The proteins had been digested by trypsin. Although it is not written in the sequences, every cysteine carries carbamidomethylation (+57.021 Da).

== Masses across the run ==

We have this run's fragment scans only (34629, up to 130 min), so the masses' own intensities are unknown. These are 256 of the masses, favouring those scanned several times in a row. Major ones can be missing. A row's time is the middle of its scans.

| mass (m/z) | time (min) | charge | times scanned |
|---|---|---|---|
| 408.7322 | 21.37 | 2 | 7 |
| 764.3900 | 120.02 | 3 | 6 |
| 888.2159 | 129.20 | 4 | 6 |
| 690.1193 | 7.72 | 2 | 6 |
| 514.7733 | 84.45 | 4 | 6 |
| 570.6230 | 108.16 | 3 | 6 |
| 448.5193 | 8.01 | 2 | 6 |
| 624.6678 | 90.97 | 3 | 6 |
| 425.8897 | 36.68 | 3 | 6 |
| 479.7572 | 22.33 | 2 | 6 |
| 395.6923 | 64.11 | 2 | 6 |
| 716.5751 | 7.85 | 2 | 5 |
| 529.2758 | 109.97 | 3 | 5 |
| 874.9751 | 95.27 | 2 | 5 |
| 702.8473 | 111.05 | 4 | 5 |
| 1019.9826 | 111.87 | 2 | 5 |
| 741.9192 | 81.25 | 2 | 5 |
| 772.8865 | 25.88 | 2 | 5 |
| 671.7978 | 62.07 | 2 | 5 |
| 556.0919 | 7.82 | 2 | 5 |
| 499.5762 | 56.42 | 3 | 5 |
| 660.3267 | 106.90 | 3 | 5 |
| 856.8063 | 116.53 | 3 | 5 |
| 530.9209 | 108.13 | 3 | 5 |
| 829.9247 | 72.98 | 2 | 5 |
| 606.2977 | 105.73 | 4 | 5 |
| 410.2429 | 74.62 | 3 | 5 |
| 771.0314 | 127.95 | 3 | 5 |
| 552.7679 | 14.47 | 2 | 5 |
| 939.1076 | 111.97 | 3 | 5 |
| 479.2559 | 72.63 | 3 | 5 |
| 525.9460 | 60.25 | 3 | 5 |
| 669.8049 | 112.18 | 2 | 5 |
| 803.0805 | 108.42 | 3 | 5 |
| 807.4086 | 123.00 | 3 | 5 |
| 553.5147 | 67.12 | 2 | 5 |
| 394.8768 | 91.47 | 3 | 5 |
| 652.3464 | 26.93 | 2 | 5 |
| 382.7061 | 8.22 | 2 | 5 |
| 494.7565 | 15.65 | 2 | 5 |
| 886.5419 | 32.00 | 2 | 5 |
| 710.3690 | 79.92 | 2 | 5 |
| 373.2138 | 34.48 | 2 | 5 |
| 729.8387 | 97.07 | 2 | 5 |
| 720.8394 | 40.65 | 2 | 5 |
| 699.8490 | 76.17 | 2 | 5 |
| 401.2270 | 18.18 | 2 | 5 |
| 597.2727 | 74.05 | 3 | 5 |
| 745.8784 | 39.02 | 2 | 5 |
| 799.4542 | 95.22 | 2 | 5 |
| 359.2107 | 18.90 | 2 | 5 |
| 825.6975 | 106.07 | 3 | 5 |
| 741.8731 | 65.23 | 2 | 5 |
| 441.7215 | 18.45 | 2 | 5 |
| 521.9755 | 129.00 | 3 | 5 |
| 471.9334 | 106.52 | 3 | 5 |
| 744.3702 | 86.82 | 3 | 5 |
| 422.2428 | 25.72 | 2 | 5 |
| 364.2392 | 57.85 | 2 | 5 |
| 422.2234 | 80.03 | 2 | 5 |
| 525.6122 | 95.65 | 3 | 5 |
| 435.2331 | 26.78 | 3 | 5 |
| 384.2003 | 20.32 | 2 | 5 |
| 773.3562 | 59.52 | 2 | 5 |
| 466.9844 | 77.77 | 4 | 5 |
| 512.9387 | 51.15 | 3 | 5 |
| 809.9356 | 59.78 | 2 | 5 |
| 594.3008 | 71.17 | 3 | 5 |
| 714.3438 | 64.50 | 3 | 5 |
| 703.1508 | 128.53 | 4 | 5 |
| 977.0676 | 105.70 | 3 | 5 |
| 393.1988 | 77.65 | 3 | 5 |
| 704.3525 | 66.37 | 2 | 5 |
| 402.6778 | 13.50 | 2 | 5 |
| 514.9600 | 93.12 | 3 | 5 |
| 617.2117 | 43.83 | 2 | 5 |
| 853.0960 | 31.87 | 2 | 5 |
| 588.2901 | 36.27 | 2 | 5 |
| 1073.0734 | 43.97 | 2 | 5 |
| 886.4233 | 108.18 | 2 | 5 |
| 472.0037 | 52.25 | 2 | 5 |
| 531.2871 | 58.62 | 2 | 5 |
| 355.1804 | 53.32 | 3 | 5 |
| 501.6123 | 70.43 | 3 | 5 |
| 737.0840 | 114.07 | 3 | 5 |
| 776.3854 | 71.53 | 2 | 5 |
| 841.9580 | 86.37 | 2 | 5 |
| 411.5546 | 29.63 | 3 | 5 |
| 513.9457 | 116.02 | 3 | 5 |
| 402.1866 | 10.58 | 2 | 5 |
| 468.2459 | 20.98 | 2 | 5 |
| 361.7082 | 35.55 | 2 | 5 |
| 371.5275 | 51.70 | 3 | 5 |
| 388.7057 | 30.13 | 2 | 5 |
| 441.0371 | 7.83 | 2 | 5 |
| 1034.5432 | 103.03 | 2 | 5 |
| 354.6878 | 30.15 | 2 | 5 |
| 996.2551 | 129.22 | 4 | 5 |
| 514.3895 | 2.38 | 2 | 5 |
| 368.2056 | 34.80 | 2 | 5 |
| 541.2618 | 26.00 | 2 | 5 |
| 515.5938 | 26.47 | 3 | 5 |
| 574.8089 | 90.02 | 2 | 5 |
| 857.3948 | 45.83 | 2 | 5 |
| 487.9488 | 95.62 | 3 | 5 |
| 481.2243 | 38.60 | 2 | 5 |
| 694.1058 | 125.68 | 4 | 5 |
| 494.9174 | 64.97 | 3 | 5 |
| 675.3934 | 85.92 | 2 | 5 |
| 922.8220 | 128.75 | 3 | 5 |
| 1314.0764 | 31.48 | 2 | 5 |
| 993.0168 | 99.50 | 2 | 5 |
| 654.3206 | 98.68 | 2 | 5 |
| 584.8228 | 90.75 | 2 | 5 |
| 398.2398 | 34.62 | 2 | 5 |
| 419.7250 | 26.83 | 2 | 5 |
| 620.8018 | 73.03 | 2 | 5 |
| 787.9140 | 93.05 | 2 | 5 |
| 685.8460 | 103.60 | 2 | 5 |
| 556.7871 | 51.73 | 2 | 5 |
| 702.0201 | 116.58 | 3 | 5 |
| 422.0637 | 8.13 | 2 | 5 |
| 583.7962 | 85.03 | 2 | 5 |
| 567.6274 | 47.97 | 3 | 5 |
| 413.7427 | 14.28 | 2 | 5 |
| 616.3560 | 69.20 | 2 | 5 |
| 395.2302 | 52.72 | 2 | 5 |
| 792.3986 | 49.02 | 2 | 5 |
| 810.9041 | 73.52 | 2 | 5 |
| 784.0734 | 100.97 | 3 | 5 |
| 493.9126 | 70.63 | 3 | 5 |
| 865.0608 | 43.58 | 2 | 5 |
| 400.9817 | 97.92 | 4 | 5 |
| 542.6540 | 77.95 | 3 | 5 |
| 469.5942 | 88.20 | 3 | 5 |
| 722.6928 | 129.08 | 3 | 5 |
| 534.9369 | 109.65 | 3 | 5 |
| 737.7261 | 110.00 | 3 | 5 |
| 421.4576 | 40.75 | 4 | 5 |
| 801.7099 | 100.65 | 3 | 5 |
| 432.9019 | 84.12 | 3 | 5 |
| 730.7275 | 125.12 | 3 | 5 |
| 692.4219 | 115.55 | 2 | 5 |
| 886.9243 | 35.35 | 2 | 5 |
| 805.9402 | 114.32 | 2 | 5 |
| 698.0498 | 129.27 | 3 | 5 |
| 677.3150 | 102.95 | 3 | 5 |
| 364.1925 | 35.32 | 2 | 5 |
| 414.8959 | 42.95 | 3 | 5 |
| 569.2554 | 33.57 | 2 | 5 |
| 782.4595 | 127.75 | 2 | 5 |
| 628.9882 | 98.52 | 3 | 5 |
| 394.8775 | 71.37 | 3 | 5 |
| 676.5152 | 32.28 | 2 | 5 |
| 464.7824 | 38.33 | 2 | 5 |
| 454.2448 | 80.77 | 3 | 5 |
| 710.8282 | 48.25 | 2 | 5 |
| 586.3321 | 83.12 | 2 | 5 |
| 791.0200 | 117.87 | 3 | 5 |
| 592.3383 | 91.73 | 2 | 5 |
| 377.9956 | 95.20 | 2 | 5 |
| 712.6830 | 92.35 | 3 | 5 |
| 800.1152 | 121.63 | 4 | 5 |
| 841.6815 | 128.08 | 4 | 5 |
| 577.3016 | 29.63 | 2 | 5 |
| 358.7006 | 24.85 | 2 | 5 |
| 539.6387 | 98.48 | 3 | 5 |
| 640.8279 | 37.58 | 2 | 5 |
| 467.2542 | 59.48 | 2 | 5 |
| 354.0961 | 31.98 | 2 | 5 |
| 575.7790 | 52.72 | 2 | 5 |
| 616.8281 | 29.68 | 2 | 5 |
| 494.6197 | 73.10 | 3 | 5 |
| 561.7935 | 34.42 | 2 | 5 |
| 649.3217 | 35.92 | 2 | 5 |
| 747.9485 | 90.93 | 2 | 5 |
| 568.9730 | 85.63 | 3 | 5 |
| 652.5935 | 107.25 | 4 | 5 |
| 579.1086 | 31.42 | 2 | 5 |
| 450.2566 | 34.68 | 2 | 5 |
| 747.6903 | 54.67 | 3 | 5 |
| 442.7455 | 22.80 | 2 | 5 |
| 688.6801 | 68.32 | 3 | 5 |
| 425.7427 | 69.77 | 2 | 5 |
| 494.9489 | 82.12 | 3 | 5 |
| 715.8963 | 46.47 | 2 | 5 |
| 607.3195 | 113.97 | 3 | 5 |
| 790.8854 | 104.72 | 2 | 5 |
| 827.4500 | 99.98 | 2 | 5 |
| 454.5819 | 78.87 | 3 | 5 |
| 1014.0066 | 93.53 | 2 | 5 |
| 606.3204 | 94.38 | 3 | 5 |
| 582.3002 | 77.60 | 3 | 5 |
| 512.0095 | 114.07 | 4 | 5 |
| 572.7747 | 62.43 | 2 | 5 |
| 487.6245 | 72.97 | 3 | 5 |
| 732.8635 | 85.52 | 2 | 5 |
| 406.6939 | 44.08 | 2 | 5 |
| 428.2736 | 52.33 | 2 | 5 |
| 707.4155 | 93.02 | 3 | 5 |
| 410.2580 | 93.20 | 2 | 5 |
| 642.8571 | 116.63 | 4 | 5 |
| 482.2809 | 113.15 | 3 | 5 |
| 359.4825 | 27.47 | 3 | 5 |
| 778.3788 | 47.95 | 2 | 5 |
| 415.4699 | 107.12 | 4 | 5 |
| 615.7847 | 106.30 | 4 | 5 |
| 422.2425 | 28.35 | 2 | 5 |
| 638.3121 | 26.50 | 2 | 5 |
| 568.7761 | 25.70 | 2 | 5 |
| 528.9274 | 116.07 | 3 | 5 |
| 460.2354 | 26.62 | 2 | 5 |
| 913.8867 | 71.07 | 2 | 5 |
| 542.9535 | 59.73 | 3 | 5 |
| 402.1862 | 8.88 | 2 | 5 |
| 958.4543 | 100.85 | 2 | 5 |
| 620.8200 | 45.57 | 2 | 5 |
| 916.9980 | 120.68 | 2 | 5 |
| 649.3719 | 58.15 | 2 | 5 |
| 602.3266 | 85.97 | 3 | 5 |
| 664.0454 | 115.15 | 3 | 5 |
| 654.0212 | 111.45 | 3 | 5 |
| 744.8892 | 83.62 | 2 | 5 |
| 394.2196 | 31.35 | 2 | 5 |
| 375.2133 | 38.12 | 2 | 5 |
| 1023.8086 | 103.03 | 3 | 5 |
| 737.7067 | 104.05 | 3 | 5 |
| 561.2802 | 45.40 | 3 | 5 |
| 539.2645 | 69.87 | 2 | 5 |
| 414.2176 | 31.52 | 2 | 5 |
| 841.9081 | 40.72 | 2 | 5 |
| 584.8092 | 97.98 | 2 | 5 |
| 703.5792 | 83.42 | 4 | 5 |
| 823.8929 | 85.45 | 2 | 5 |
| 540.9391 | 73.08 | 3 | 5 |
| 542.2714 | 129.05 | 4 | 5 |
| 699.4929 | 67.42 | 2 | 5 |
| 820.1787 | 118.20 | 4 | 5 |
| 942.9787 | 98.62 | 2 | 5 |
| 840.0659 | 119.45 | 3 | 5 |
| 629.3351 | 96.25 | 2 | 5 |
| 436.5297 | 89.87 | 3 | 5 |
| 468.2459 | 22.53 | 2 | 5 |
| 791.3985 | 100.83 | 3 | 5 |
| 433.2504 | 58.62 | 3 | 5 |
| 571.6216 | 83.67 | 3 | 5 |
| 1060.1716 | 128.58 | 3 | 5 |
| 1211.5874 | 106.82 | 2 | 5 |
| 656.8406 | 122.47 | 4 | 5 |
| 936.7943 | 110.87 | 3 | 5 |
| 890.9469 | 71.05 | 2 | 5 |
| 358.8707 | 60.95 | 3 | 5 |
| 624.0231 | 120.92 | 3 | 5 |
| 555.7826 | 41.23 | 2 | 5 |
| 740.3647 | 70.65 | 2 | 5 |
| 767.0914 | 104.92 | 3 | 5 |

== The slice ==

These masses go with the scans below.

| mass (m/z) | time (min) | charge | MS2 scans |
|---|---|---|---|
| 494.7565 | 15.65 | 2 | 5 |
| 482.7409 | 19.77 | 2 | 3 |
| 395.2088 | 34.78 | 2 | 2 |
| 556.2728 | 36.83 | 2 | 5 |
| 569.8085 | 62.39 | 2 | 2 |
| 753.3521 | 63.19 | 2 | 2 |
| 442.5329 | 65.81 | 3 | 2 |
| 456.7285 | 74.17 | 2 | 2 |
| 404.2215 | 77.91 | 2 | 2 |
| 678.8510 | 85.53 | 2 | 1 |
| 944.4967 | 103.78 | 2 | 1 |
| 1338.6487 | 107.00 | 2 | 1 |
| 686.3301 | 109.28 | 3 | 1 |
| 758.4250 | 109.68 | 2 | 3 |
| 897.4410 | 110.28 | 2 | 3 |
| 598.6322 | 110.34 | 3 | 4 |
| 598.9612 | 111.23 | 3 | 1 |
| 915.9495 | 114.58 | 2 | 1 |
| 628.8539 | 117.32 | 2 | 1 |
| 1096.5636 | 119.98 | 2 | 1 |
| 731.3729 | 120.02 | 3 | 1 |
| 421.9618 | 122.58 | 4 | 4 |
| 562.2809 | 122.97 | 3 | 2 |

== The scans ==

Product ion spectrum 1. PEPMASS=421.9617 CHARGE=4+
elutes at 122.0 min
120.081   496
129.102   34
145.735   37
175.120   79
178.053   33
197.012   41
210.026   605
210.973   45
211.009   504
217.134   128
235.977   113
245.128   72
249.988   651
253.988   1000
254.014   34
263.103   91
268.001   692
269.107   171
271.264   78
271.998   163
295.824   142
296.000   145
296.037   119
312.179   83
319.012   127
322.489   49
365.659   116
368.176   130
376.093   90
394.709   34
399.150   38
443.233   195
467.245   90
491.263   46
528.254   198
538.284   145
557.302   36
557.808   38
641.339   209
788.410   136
Peptide call: MHVVAFDPFLSEHR
Assignment confidence: confident
Alternatives: none close
Assignments: 120.081 [F immonium], 175.120 [y1], 269.107 [b2], 295.824 [y7^3], 312.179 [y2], 368.176 [b3], 394.709 [y6^2], 443.233 [y7^2], 467.245 [b4], 528.254 [y4], 538.284 [b5], 641.339 [y5], 788.410 [y6]

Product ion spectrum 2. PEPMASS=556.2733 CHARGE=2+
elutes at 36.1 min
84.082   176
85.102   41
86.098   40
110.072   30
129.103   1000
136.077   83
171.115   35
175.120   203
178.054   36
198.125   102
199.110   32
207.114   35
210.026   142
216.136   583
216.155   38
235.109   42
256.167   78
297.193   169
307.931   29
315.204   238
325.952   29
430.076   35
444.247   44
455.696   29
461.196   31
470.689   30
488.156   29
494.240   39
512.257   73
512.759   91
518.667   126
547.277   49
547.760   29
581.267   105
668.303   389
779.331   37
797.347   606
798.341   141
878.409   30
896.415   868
Peptide call: SKVESSGFDR
Assignment confidence: confident
Alternatives: none close
Assignments: 84.082 [K-17 immonium], 175.120 [y1], 198.125 [b2-18], 199.110 [b2-17], 216.136 [b2], 297.193 [b3-18], 315.204 [b3], 444.247 [b4], 494.240 [y4], 512.759 [y9^2], 547.760 [precursor-17^2], 581.267 [y5], 668.303 [y6], 779.331 [y7-18], 797.347 [y7], 878.409 [y8-18], 896.415 [y8]

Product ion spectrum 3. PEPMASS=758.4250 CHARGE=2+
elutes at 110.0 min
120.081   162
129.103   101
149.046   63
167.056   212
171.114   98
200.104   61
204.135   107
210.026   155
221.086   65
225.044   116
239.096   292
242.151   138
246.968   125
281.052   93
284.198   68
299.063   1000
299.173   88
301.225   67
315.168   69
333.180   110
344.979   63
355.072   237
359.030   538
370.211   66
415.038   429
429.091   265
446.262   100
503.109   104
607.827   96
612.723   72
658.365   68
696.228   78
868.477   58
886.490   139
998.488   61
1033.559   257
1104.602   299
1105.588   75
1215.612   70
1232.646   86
Peptide call: LGIQAFEPTLIEGK
Assignment confidence: confident
Alternatives: none close
Assignments: 120.081 [F immonium], 129.103 [y1-18], 171.114 [b2], 204.135 [y2], 284.198 [b3], 299.173 [internal-GIQ], 315.168 [y3-18], 333.180 [y3], 370.211 [internal-GIQA], 446.262 [y4], 607.827 [y11-18^2], 868.477 [y8-18], 886.490 [y8], 1033.559 [y9], 1104.602 [y10], 1215.612 [y11-17], 1232.646 [y11]

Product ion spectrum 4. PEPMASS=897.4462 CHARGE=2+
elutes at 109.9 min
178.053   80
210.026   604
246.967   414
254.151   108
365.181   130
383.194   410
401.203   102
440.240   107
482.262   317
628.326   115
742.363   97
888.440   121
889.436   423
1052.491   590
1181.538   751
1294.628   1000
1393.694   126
Peptide call: EGLTVLEYFNSTHGAR
Assignment confidence: confident
Alternatives: none close
Assignments: 383.194 [b4-18], 401.203 [b4], 440.240 [y4], 482.262 [b5-18], 628.326 [y6], 742.363 [y7], 888.440 [precursor-18^2], 889.436 [y8], 1052.491 [y9], 1181.538 [y10], 1294.628 [y11], 1393.694 [y12]

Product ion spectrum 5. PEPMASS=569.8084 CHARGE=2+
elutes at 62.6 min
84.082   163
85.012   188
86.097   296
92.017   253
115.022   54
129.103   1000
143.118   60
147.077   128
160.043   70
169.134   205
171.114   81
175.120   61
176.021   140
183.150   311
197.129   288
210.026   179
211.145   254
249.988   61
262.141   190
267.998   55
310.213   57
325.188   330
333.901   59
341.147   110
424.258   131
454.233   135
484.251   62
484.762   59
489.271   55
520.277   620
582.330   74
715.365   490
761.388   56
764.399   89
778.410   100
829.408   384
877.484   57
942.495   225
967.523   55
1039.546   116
Peptide call: VPLNPENLKD
Assignment confidence: confident
Alternatives: none close
Assignments: 84.082 [K-17 immonium], 86.097 [L/I immonium], 169.134 [a2], 183.150 [internal-PL-28], 197.129 [b2], 211.145 [internal-PL], 262.141 [y2], 310.213 [b3], 325.188 [internal-PLN], 341.147 [internal-NPE], 424.258 [b4], 454.233 [internal-LNPE], 489.271 [y4], 520.277 [y9^2], 582.330 [internal-PENLK], 715.365 [y6], 764.399 [b7], 829.408 [y7], 877.484 [b8], 942.495 [y8], 1039.546 [y9]

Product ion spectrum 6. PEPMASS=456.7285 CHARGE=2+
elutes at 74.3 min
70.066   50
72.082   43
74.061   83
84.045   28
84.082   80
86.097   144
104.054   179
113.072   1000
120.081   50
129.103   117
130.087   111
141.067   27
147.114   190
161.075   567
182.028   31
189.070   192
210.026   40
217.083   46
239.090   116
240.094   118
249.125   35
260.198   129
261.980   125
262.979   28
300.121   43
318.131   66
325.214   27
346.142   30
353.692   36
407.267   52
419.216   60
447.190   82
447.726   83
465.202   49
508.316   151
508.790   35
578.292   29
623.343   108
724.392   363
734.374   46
Peptide call: GMTDTFLK
Assignment confidence: confident
Alternatives: none close
Assignments: 74.061 [T immonium], 84.082 [K-17 immonium], 86.097 [L/I immonium], 104.054 [M immonium], 120.081 [F immonium], 129.103 [y1-18], 130.087 [y1-17], 147.114 [y1], 161.075 [a2], 189.070 [b2], 217.083 [internal-TD], 249.125 [internal-TF], 260.198 [y2], 300.121 [internal-TDT-18], 318.131 [internal-TDT], 353.692 [y6-18^2], 407.267 [y3], 419.216 [y7-18^2], 447.726 [precursor-18^2], 465.202 [internal-TDTF], 508.316 [y4], 623.343 [y5], 724.392 [y6]

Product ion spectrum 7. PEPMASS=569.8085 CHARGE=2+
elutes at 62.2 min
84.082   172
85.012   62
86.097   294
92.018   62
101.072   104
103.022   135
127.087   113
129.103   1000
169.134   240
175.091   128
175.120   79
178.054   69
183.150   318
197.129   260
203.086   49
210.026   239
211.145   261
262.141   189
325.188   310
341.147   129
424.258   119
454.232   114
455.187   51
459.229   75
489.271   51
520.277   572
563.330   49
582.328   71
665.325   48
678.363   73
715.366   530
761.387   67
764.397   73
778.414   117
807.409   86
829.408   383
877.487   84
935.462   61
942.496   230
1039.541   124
The same precursor as scan 5 and at about the same time. Recurring here: that scan's b8, y2, y4, y6, y7, y8, y9 and y9^2.
Peptide call: VPLNPENLKD
Assignment confidence: confident
Alternatives: none close
Assignments: 84.082 [K-17 immonium], 86.097 [L/I immonium], 169.134 [a2], 183.150 [internal-PL-28], 197.129 [b2], 211.145 [internal-PL], 262.141 [y2], 325.188 [internal-PLN], 341.147 [internal-NPE], 424.258 [b4], 454.232 [internal-LNPE], 489.271 [y4], 520.277 [y9^2], 582.328 [internal-PENLK], 665.325 [internal-PLNPEN], 715.366 [y6], 764.397 [b7], 829.408 [y7], 877.487 [b8], 942.496 [y8], 1039.541 [y9]
Further peaks fit a co-eluting peptide: AMQEDAAVFR/2 at m/z 569.27, with 175.120 [y1], 203.086 [b2], 563.330 [y5], 678.363 [y6], 807.409 [y7], 935.462 [y8]

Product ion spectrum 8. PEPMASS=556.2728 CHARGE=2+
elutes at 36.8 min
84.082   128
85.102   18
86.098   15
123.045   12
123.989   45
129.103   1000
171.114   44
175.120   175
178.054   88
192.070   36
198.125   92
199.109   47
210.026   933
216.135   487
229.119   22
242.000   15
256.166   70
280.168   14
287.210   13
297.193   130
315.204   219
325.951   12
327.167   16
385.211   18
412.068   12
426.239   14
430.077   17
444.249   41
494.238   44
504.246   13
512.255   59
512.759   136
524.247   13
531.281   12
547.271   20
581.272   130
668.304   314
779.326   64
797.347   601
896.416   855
The same precursor as scan 2. Recurring here: scan 2's b4, y1, y4, y5, y6, y7, y8 and y9^2.
Peptide call: SKVESSGFDR
Assignment confidence: confident
Alternatives: none close
Assignments: 84.082 [K-17 immonium], 175.120 [y1], 198.125 [b2-18], 199.109 [b2-17], 216.135 [b2], 229.119 [internal-VE], 287.210 [a3], 297.193 [b3-18], 315.204 [b3], 426.239 [b4-18], 444.249 [b4], 494.238 [y4], 504.246 [y9-17^2], 512.759 [y9^2], 531.281 [b5], 547.271 [precursor-18^2], 581.272 [y5], 668.304 [y6], 797.347 [y7], 896.416 [y8]

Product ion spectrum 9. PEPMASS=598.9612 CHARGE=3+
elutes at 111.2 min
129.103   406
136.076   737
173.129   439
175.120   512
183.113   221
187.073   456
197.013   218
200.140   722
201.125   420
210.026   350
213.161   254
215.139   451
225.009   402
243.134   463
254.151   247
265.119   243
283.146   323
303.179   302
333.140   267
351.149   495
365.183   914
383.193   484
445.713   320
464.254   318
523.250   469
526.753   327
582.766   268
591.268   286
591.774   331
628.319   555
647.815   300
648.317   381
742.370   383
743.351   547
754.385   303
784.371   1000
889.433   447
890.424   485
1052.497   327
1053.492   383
Against scan 4, this peptide measures about 0.98 Da heavier. Recurring here: scan 4's y6. Shifted by that mass: that scan's y7 to 743.351, y8 to 890.424, y9 to 1053.492.
Peptide call: EGLTVLEYFN[Deamidated]STHGAR
Assignment confidence: possible
Alternatives: EGLTVLEYFNSTHGAR with an M+1 precursor [unlikely]
Assignments, taking the likeliest candidate: 136.076 [Y immonium], 175.120 [y1], 187.073 [b2], 303.179 [y3], 383.193 [b4-18], 445.713 [y8^2], 582.766 [y10-18^2], 591.774 [y10^2], 628.319 [y6], 648.317 [y11^2], 743.351 [y7], 890.424 [y8], 1053.492 [y9]

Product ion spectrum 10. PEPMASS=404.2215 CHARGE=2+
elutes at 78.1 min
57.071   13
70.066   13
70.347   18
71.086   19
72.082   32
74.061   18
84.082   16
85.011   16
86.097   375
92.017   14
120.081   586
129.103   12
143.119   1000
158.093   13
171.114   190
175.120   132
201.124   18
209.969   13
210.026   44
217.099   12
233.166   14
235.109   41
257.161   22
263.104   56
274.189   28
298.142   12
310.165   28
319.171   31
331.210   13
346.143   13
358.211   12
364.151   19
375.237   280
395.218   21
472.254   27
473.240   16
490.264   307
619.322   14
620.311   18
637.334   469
Peptide call: GLFDTVR
Assignment confidence: probable
Alternatives: none close
Assignments: 72.082 [V immonium], 74.061 [T immonium], 86.097 [L/I immonium], 120.081 [F immonium], 143.119 [a2], 158.093 [y1-17], 171.114 [b2], 175.120 [y1], 201.124 [internal-TV], 235.109 [internal-FD-28], 257.161 [y2-17], 263.104 [internal-FD], 274.189 [y2], 310.165 [y5-18^2], 319.171 [y5^2], 346.143 [internal-FDT-18], 358.211 [y3-17], 364.151 [internal-FDT], 375.237 [y3], 395.218 [precursor-18^2], 472.254 [y4-18], 473.240 [y4-17], 490.264 [y4], 619.322 [y5-18], 620.311 [y5-17], 637.334 [y5]

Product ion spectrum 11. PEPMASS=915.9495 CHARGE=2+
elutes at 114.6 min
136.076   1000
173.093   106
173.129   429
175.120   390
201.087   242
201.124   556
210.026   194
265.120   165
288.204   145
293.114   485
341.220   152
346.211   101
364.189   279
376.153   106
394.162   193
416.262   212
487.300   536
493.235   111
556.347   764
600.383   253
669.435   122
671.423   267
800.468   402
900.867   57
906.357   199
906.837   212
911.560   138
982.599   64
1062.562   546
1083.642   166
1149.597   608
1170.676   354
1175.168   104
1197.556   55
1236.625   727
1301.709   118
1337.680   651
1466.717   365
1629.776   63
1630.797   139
Peptide call: SLYETSSFDEALAQIR with an M+1 precursor
Assignment confidence: confident
Alternatives: none close
Assignments: 136.076 [Y immonium], 173.093 [internal-EA-28], 173.129 [a2], 175.120 [y1], 201.087 [internal-EA], 201.124 [b2], 265.120 [internal-YE-28], 288.204 [y2], 293.114 [internal-YE], 364.189 [b3], 376.153 [internal-YET-18], 394.162 [internal-YET], 416.262 [y3], 487.300 [y4], 493.235 [b4], 600.383 [y5], 671.423 [y6], 800.468 [y7], 1062.562 [y9], 1149.597 [y10], 1236.625 [y11], 1337.680 [y12], 1466.717 [y13], 1629.776 [y14]

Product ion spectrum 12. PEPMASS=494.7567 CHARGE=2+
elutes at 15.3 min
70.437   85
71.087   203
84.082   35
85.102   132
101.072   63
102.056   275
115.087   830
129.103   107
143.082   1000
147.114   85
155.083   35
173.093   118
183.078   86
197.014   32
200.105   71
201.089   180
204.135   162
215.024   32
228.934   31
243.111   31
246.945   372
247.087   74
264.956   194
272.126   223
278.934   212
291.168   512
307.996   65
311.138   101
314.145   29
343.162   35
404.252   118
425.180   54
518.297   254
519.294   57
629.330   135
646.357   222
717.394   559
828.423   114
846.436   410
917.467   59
Peptide call: AAEAQNISGK
Assignment confidence: confident
Alternatives: none close
Assignments: 84.082 [K-17 immonium], 101.072 [Q immonium], 102.056 [E immonium], 115.087 [a2], 129.103 [y1-18], 143.082 [b2], 147.114 [y1], 173.093 [internal-AE-28], 183.078 [internal-AE-18], 200.105 [internal-AQ], 201.089 [internal-AE], 204.135 [y2], 243.111 [internal-QN], 272.126 [b3], 291.168 [y3], 314.145 [internal-AQN], 343.162 [b4], 404.252 [y4], 518.297 [y5], 629.330 [y6-17], 646.357 [y6], 717.394 [y7], 828.423 [y8-18], 846.436 [y8], 917.467 [y9]

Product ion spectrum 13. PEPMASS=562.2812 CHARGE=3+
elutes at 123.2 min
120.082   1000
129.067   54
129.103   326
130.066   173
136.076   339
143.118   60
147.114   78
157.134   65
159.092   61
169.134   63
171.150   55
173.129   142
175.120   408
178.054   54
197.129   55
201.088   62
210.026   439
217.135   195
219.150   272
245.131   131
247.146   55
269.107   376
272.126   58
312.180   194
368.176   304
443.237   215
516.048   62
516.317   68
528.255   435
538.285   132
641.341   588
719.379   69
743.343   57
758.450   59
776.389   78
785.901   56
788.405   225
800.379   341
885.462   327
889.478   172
The same neutral mass as scan 1, at another charge. Recurring here: that scan's b3, b5, y1, y2, y4, y5, y6 and y7^2.
Peptide call: MHVVAFDPFLSEHR
Assignment confidence: confident
Alternatives: none close
Assignments: 120.082 [F immonium], 175.120 [y1], 217.135 [internal-PF-28], 245.131 [internal-PF], 269.107 [b2], 312.180 [y2], 368.176 [b3], 443.237 [y7^2], 528.255 [y4], 538.285 [b5], 641.341 [y5], 788.405 [y6], 800.379 [b7], 885.462 [y7]

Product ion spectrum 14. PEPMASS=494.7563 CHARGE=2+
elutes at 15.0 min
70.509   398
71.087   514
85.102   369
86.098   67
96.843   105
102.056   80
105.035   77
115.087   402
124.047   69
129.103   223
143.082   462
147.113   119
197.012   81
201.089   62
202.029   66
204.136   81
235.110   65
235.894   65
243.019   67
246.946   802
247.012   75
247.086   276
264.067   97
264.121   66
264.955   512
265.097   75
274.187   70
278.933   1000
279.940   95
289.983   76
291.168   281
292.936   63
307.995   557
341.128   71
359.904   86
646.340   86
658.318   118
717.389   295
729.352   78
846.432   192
Same precursor as scan 12 and at about the same time. Shared peaks include scan 12's b2, y1, y2, y3, y7 and y8.
Peptide call: AAEAQNISGK
Assignment confidence: confident
Alternatives: none close
Assignments: 86.098 [L/I immonium], 102.056 [E immonium], 115.087 [a2], 129.103 [y1-18], 143.082 [b2], 147.113 [y1], 204.136 [y2], 291.168 [y3], 717.389 [y7], 846.432 [y8]

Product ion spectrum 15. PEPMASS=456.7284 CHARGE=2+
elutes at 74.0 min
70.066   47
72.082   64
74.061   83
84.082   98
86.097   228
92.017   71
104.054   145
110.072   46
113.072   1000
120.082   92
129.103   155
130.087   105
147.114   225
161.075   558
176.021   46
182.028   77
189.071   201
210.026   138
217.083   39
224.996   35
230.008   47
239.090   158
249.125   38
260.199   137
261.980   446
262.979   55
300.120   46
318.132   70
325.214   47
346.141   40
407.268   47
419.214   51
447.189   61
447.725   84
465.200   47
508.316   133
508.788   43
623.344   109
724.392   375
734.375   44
The same precursor as scan 6 and at about the same time. Shared peaks include that scan's b2, y1, y2, y3, y4, y5 and y6.
Peptide call: GMTDTFLK
Assignment confidence: confident
Alternatives: none close
Assignments: 74.061 [T immonium], 84.082 [K-17 immonium], 86.097 [L/I immonium], 104.054 [M immonium], 120.082 [F immonium], 129.103 [y1-18], 130.087 [y1-17], 147.114 [y1], 161.075 [a2], 189.071 [b2], 217.083 [internal-TD], 249.125 [internal-TF], 260.199 [y2], 300.120 [internal-TDT-18], 318.132 [internal-TDT], 407.268 [y3], 419.214 [y7-18^2], 447.725 [precursor-18^2], 465.200 [internal-TDTF], 508.316 [y4], 623.344 [y5], 724.392 [y6]

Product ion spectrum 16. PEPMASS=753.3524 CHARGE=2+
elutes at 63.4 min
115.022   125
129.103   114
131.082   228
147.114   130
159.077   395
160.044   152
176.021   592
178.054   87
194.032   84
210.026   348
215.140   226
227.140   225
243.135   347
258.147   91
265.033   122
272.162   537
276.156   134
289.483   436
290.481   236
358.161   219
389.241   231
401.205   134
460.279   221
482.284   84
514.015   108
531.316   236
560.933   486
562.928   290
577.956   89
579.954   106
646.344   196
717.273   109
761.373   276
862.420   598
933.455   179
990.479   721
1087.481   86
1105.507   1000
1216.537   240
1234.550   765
Peptide call: SAIEDGATDDAALEK
Assignment confidence: confident
Alternatives: none close
Assignments: 129.103 [y1-18], 131.082 [a2], 147.114 [y1], 159.077 [b2], 215.140 [internal-IE-28], 243.135 [internal-IE], 258.147 [y2-18], 272.162 [b3], 276.156 [y2], 358.161 [internal-IED], 389.241 [y3], 401.205 [b4], 460.279 [y4], 531.316 [y5], 646.344 [y6], 761.373 [y7], 862.420 [y8], 933.455 [y9], 990.479 [y10], 1105.507 [y11], 1216.537 [y12-18], 1234.550 [y12]

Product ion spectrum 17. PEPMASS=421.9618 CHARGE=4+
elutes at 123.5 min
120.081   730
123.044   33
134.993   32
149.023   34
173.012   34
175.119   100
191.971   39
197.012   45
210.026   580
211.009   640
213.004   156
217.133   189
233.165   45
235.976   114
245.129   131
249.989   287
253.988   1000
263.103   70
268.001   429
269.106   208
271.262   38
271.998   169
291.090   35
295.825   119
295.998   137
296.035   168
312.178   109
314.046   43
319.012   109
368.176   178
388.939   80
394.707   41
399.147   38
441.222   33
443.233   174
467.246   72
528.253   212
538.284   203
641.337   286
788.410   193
The same precursor as scan 1. Shared peaks include that scan's y1, y2, y4, y5, y6, y6^2, y7^2 and y7^3.
Peptide call: MHVVAFDPFLSEHR
Assignment confidence: confident
Alternatives: none close
Assignments: 120.081 [F immonium], 175.119 [y1], 269.106 [b2], 295.825 [y7^3], 312.178 [y2], 368.176 [b3], 394.707 [y6^2], 441.222 [y3], 443.233 [y7^2], 467.246 [b4], 528.253 [y4], 538.284 [b5], 641.337 [y5], 788.410 [y6]

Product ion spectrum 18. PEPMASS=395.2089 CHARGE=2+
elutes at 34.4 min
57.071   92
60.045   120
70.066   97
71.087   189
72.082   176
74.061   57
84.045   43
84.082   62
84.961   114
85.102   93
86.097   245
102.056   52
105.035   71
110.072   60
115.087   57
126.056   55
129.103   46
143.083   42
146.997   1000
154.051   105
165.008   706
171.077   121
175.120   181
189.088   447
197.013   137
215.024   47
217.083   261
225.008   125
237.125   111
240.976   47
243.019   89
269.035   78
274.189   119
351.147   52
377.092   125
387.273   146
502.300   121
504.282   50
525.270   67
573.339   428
Peptide call: SEADLVR
Assignment confidence: confident
Alternatives: none close
Assignments: 60.045 [a1], 72.082 [V immonium], 84.045 [E-18 immonium], 86.097 [L/I immonium], 102.056 [E immonium], 175.120 [y1], 189.088 [a2], 217.083 [b2], 274.189 [y2], 387.273 [y3], 502.300 [y4], 573.339 [y5]

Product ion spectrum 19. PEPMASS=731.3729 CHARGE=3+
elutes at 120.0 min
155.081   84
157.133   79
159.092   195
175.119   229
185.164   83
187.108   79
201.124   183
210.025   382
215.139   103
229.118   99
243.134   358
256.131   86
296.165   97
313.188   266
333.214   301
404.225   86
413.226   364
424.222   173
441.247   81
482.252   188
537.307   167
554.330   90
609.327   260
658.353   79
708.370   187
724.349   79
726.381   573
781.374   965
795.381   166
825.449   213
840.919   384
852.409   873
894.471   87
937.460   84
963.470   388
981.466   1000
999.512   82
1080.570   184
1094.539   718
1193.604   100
Peptide call: QAIAGLGDVSSVLEAGDFESVK
Assignment confidence: confident
Alternatives: none close
Assignments: 187.108 [internal-VS], 215.139 [internal-LE-28], 243.134 [internal-LE], 296.165 [b3-17], 313.188 [b3], 333.214 [y3], 424.222 [b5-17], 441.247 [b5], 537.307 [b6-17], 554.330 [b6], 609.327 [y5], 708.370 [b8-18], 724.349 [y6], 726.381 [b8], 781.374 [y7], 825.449 [b9], 852.409 [y8], 894.471 [b10-18], 981.466 [y9], 999.512 [b11], 1080.570 [b12-18], 1094.539 [y10], 1193.604 [y11]

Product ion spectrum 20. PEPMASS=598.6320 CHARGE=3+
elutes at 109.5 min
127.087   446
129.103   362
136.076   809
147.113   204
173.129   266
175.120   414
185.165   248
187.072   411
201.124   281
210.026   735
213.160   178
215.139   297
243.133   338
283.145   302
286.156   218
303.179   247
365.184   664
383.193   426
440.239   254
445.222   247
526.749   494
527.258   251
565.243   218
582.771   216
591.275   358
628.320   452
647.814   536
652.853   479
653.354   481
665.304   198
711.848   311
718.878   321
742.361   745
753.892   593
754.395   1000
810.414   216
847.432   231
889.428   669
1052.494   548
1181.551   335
The same neutral mass as scan 4, in a different charge state and at about the same time. Recurring here: that scan's y4, y6, y7, y8, y9 and y10.
Peptide call: EGLTVLEYFNSTHGAR
Assignment confidence: confident
Alternatives: none close
Assignments: 136.076 [Y immonium], 173.129 [internal-TV-28], 175.120 [y1], 185.165 [internal-VL-28], 187.072 [b2], 201.124 [internal-TV], 213.160 [internal-VL], 215.139 [internal-LT], 243.133 [internal-LE], 286.156 [y3-17], 303.179 [y3], 383.193 [b4-18], 440.239 [y4], 445.222 [y8^2], 526.749 [y9^2], 591.275 [y10^2], 628.320 [y6], 647.814 [y11^2], 742.361 [y7], 889.428 [y8], 1052.494 [y9], 1181.551 [y10]

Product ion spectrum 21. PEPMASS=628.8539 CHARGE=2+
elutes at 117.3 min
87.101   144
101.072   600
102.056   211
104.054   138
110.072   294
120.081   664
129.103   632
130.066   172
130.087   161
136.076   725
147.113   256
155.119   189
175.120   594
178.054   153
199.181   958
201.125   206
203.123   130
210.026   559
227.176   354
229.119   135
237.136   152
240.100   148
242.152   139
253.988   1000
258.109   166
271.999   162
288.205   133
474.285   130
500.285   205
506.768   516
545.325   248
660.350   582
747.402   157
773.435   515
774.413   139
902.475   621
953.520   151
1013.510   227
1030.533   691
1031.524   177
Peptide call: LLQEIDAWLR
Assignment confidence: confident
Alternatives: none close
Assignments: 101.072 [Q immonium], 102.056 [E immonium], 175.120 [y1], 199.181 [a2], 201.125 [internal-ID-28], 227.176 [b2], 229.119 [internal-ID], 240.100 [internal-QE-18], 242.152 [internal-LQ], 258.109 [internal-QE], 288.205 [y2], 474.285 [y3], 506.768 [y8-18^2], 545.325 [y4], 660.350 [y5], 773.435 [y6], 902.475 [y7], 1013.510 [y8-17], 1030.533 [y8]

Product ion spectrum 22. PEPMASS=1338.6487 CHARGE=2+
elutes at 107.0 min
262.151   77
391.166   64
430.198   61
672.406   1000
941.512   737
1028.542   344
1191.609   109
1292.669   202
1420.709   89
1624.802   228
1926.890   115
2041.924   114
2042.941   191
Peptide call: ISGTYIDNSTGFQTYSPGDPTLVSR
Assignment confidence: probable
Alternatives: none close
Assignments: 262.151 [y2], 672.406 [y6], 941.512 [y9], 1028.542 [y10], 1191.609 [y11], 1292.669 [y12], 1420.709 [y13], 1624.802 [y15], 1926.890 [y18], 2041.924 [y19], 2042.941 [y19 iso1]

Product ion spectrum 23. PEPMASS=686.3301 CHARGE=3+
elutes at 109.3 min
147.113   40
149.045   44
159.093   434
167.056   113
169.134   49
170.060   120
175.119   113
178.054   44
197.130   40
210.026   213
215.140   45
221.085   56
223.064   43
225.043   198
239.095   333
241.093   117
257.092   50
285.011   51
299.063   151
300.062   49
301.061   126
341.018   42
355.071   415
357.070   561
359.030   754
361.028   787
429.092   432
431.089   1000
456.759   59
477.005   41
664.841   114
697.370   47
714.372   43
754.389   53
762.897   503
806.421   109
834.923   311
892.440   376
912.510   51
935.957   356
Peptide call: WSDGSPVTAEDFAYSLRR
Assignment confidence: confident
Alternatives: none close
Assignments: 159.093 [W immonium], 175.119 [y1], 456.759 [y7^2], 664.841 [y11^2], 714.372 [y12^2], 754.389 [y13-17^2], 762.897 [y13^2], 806.421 [y14^2], 834.923 [y15^2], 892.440 [y16^2], 912.510 [y7], 935.957 [y17^2]

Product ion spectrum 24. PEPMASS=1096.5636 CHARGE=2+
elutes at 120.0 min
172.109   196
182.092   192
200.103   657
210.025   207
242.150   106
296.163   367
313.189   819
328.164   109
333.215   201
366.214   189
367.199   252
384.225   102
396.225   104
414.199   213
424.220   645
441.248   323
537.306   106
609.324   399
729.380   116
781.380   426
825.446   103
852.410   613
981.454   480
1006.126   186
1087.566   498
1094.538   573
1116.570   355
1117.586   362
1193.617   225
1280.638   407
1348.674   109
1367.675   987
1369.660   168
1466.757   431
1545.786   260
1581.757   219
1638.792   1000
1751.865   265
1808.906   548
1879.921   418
The same neutral mass as scan 19, at another charge and at about the same time. Recurring here: scan 19's b9, y3, y5, y7, y8, y9, y10 and y11.
Peptide call: QAIAGLGDVSSVLEAGDFESVK
Assignment confidence: probable
Alternatives: none close
Assignments: 172.109 [a2], 182.092 [b2-18], 200.103 [b2], 242.150 [internal-IAG], 296.163 [b3-17], 313.189 [b3], 333.215 [y3], 366.214 [b4-18], 367.199 [b4-17], 384.225 [b4], 424.220 [b5-17], 441.248 [b5], 537.306 [b6-17], 609.324 [y5], 781.380 [y7], 825.446 [b9], 852.410 [y8], 981.454 [y9], 1087.566 [precursor-18^2], 1094.538 [y10], 1193.617 [y11], 1280.638 [y12], 1367.675 [y13], 1466.757 [y14], 1581.757 [y15], 1638.792 [y16], 1751.865 [y17], 1808.906 [y18], 1879.921 [y19]

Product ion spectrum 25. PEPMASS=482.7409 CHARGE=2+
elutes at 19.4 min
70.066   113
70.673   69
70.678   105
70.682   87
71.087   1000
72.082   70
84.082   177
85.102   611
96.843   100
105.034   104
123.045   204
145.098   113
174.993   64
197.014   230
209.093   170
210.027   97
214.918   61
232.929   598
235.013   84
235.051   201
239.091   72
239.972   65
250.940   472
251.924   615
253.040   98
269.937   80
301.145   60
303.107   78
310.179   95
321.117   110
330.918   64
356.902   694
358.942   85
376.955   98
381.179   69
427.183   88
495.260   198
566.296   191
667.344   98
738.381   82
Peptide call: EPATAGQYK
Assignment confidence: probable
Alternatives: none close
Assignments: 70.066 [P immonium], 84.082 [K-17 immonium], 209.093 [b2-18], 310.179 [y2], 381.179 [b4-18], 495.260 [y4], 566.296 [y5], 667.344 [y6], 738.381 [y7]

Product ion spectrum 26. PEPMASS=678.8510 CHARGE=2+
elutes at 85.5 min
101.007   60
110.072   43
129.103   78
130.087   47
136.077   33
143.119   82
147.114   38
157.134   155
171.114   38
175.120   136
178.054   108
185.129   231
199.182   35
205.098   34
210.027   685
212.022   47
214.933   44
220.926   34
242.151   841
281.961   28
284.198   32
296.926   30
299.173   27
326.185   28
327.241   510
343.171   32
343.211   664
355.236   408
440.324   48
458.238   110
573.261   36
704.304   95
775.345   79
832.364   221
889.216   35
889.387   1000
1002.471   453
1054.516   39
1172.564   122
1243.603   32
Peptide call: IAGLIGGAMDDPAR
Assignment confidence: confident
Alternatives: none close
Assignments: 143.119 [internal-GL-28], 157.134 [a2], 171.114 [internal-GL], 175.120 [y1], 185.129 [b2], 242.151 [b3], 284.198 [internal-GLI], 299.173 [internal-IGGA], 326.185 [y3-17], 327.241 [a4], 343.211 [y3], 355.236 [b4], 458.238 [y4], 573.261 [y5], 704.304 [y6], 775.345 [y7], 832.364 [y8], 889.387 [y9], 1002.471 [y10], 1243.603 [y13]

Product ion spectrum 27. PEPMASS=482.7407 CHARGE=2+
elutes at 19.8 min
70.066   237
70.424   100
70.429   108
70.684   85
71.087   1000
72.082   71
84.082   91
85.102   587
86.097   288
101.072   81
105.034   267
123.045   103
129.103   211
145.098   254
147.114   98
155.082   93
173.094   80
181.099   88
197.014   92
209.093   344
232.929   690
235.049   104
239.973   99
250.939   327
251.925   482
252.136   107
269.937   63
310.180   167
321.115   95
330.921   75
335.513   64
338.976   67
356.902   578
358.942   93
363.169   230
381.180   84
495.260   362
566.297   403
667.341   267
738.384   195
Same precursor as scan 25 and at about the same time. Shared peaks include that scan's y2, y4, y5, y6 and y7.
Peptide call: EPATAGQYK
Assignment confidence: confident
Alternatives: none close
Assignments: 70.066 [P immonium], 84.082 [K-17 immonium], 101.072 [Q immonium], 129.103 [y1-18], 147.114 [y1], 209.093 [b2-18], 310.180 [y2], 381.180 [b4-18], 495.260 [y4], 566.297 [y5], 667.341 [y6], 738.384 [y7]

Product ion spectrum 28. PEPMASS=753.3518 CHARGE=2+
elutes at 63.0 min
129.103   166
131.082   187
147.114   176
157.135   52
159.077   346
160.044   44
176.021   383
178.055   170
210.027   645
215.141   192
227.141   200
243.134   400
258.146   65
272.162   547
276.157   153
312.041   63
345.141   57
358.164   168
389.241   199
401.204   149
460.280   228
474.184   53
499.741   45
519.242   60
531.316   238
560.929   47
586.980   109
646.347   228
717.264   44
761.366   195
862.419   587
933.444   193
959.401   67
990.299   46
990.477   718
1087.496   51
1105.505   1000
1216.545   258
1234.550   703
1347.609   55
Same precursor as scan 16 and at about the same time. Shared peaks include that scan's y4, y5, y6, y7, y8, y10, y11 and y12.
Peptide call: SAIEDGATDDAALEK
Assignment confidence: confident
Alternatives: none close
Assignments: 129.103 [y1-18], 131.082 [a2], 147.114 [y1], 159.077 [b2], 215.141 [internal-IE-28], 243.134 [internal-IE], 258.146 [y2-18], 272.162 [b3], 276.157 [y2], 345.141 [internal-DGAT], 358.164 [internal-IED], 389.241 [y3], 401.204 [b4], 460.280 [y4], 531.316 [y5], 646.347 [y6], 761.366 [y7], 862.419 [y8], 990.477 [y10], 1087.496 [y11-18], 1105.505 [y11], 1216.545 [y12-18], 1234.550 [y12]

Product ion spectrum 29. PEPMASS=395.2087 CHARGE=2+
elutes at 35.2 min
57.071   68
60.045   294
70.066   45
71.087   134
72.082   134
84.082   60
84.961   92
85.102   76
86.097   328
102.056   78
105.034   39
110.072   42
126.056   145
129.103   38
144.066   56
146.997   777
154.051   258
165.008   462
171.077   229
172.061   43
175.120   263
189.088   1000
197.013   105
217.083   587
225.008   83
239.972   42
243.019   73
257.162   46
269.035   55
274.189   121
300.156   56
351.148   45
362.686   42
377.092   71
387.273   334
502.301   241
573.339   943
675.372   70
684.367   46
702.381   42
Same precursor as scan 18. Shared peaks include that scan's b2, y1, y2, y3, y4 and y5.
Peptide call: SEADLVR
Assignment confidence: confident
Alternatives: none close
Assignments: 60.045 [a1], 72.082 [V immonium], 86.097 [L/I immonium], 102.056 [E immonium], 175.120 [y1], 189.088 [a2], 217.083 [b2], 257.162 [y2-17], 274.189 [y2], 300.156 [internal-ADL], 387.273 [y3], 502.301 [y4], 573.339 [y5], 684.367 [y6-18], 702.381 [y6]

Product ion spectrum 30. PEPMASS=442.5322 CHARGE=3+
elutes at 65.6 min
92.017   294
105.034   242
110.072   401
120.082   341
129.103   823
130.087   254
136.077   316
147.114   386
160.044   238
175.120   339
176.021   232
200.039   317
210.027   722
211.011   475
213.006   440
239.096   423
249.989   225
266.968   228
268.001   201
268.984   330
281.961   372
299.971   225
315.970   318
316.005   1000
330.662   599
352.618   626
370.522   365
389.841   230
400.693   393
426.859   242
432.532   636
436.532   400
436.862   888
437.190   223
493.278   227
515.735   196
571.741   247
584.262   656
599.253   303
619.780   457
Peptide call: no confident match

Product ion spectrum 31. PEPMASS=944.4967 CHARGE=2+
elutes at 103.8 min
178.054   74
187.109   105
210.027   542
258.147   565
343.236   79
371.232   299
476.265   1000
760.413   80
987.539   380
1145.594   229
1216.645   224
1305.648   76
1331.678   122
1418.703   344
Peptide call: SVALVSDAGTPLVSDPGFR
Assignment confidence: confident
Alternatives: none close
Assignments: 187.109 [b2], 258.147 [b3], 343.236 [a4], 371.232 [b4], 476.265 [y4], 987.539 [y9], 1145.594 [y11], 1216.645 [y12], 1331.678 [y13], 1418.703 [y14]

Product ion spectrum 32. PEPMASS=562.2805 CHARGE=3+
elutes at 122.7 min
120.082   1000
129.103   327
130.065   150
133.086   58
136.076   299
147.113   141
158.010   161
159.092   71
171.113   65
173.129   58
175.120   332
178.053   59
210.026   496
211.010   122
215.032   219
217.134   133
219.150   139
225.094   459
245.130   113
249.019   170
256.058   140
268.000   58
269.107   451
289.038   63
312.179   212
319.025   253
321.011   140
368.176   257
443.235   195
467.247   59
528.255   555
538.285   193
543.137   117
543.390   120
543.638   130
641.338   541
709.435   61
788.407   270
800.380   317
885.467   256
The same neutral mass as scan 17, in a different charge state. The peaks in common include that scan's b4, b5, y1, y2, y4, y5, y6 and y7^2.
Peptide call: MHVVAFDPFLSEHR
Assignment confidence: confident
Alternatives: none close
Assignments: 120.082 [F immonium], 171.113 [internal-VA], 175.120 [y1], 217.134 [internal-PF-28], 245.130 [internal-PF], 269.107 [b2], 312.179 [y2], 368.176 [b3], 443.235 [y7^2], 467.247 [b4], 528.255 [y4], 538.285 [b5], 641.338 [y5], 788.407 [y6], 800.380 [b7], 885.467 [y7]

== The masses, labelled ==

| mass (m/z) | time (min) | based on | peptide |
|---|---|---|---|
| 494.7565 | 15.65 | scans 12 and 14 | AAEAQNISGK |
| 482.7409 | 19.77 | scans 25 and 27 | EPATAGQYK |
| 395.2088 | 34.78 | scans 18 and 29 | SEADLVR |
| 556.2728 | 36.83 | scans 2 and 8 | SKVESSGFDR |
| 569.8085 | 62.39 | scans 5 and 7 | VPLNPENLKD |
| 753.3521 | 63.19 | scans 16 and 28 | SAIEDGATDDAALEK |
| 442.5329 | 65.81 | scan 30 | unassigned |
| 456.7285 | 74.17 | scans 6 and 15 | GMTDTFLK |
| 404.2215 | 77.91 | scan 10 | GLFDTVR |
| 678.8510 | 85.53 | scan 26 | IAGLIGGAMDDPAR |
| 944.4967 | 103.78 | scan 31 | SVALVSDAGTPLVSDPGFR |
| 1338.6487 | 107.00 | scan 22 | ISGTYIDNSTGFQTYSPGDPTLVSR |
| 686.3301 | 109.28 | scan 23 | WSDGSPVTAEDFAYSLRR |
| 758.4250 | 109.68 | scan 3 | LGIQAFEPTLIEGK |
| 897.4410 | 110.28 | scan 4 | EGLTVLEYFNSTHGAR |
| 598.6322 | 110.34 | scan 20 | EGLTVLEYFNSTHGAR |
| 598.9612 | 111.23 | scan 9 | EGLTVLEYFN[Deamidated]STHGAR (uncertain) |
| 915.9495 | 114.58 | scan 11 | SLYETSSFDEALAQIR with an M+1 precursor |
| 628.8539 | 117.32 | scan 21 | LLQEIDAWLR |
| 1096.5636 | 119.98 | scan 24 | QAIAGLGDVSSVLEAGDFESVK |
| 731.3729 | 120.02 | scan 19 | QAIAGLGDVSSVLEAGDFESVK |
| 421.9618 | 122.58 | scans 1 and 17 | MHVVAFDPFLSEHR |
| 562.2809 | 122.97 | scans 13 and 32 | MHVVAFDPFLSEHR |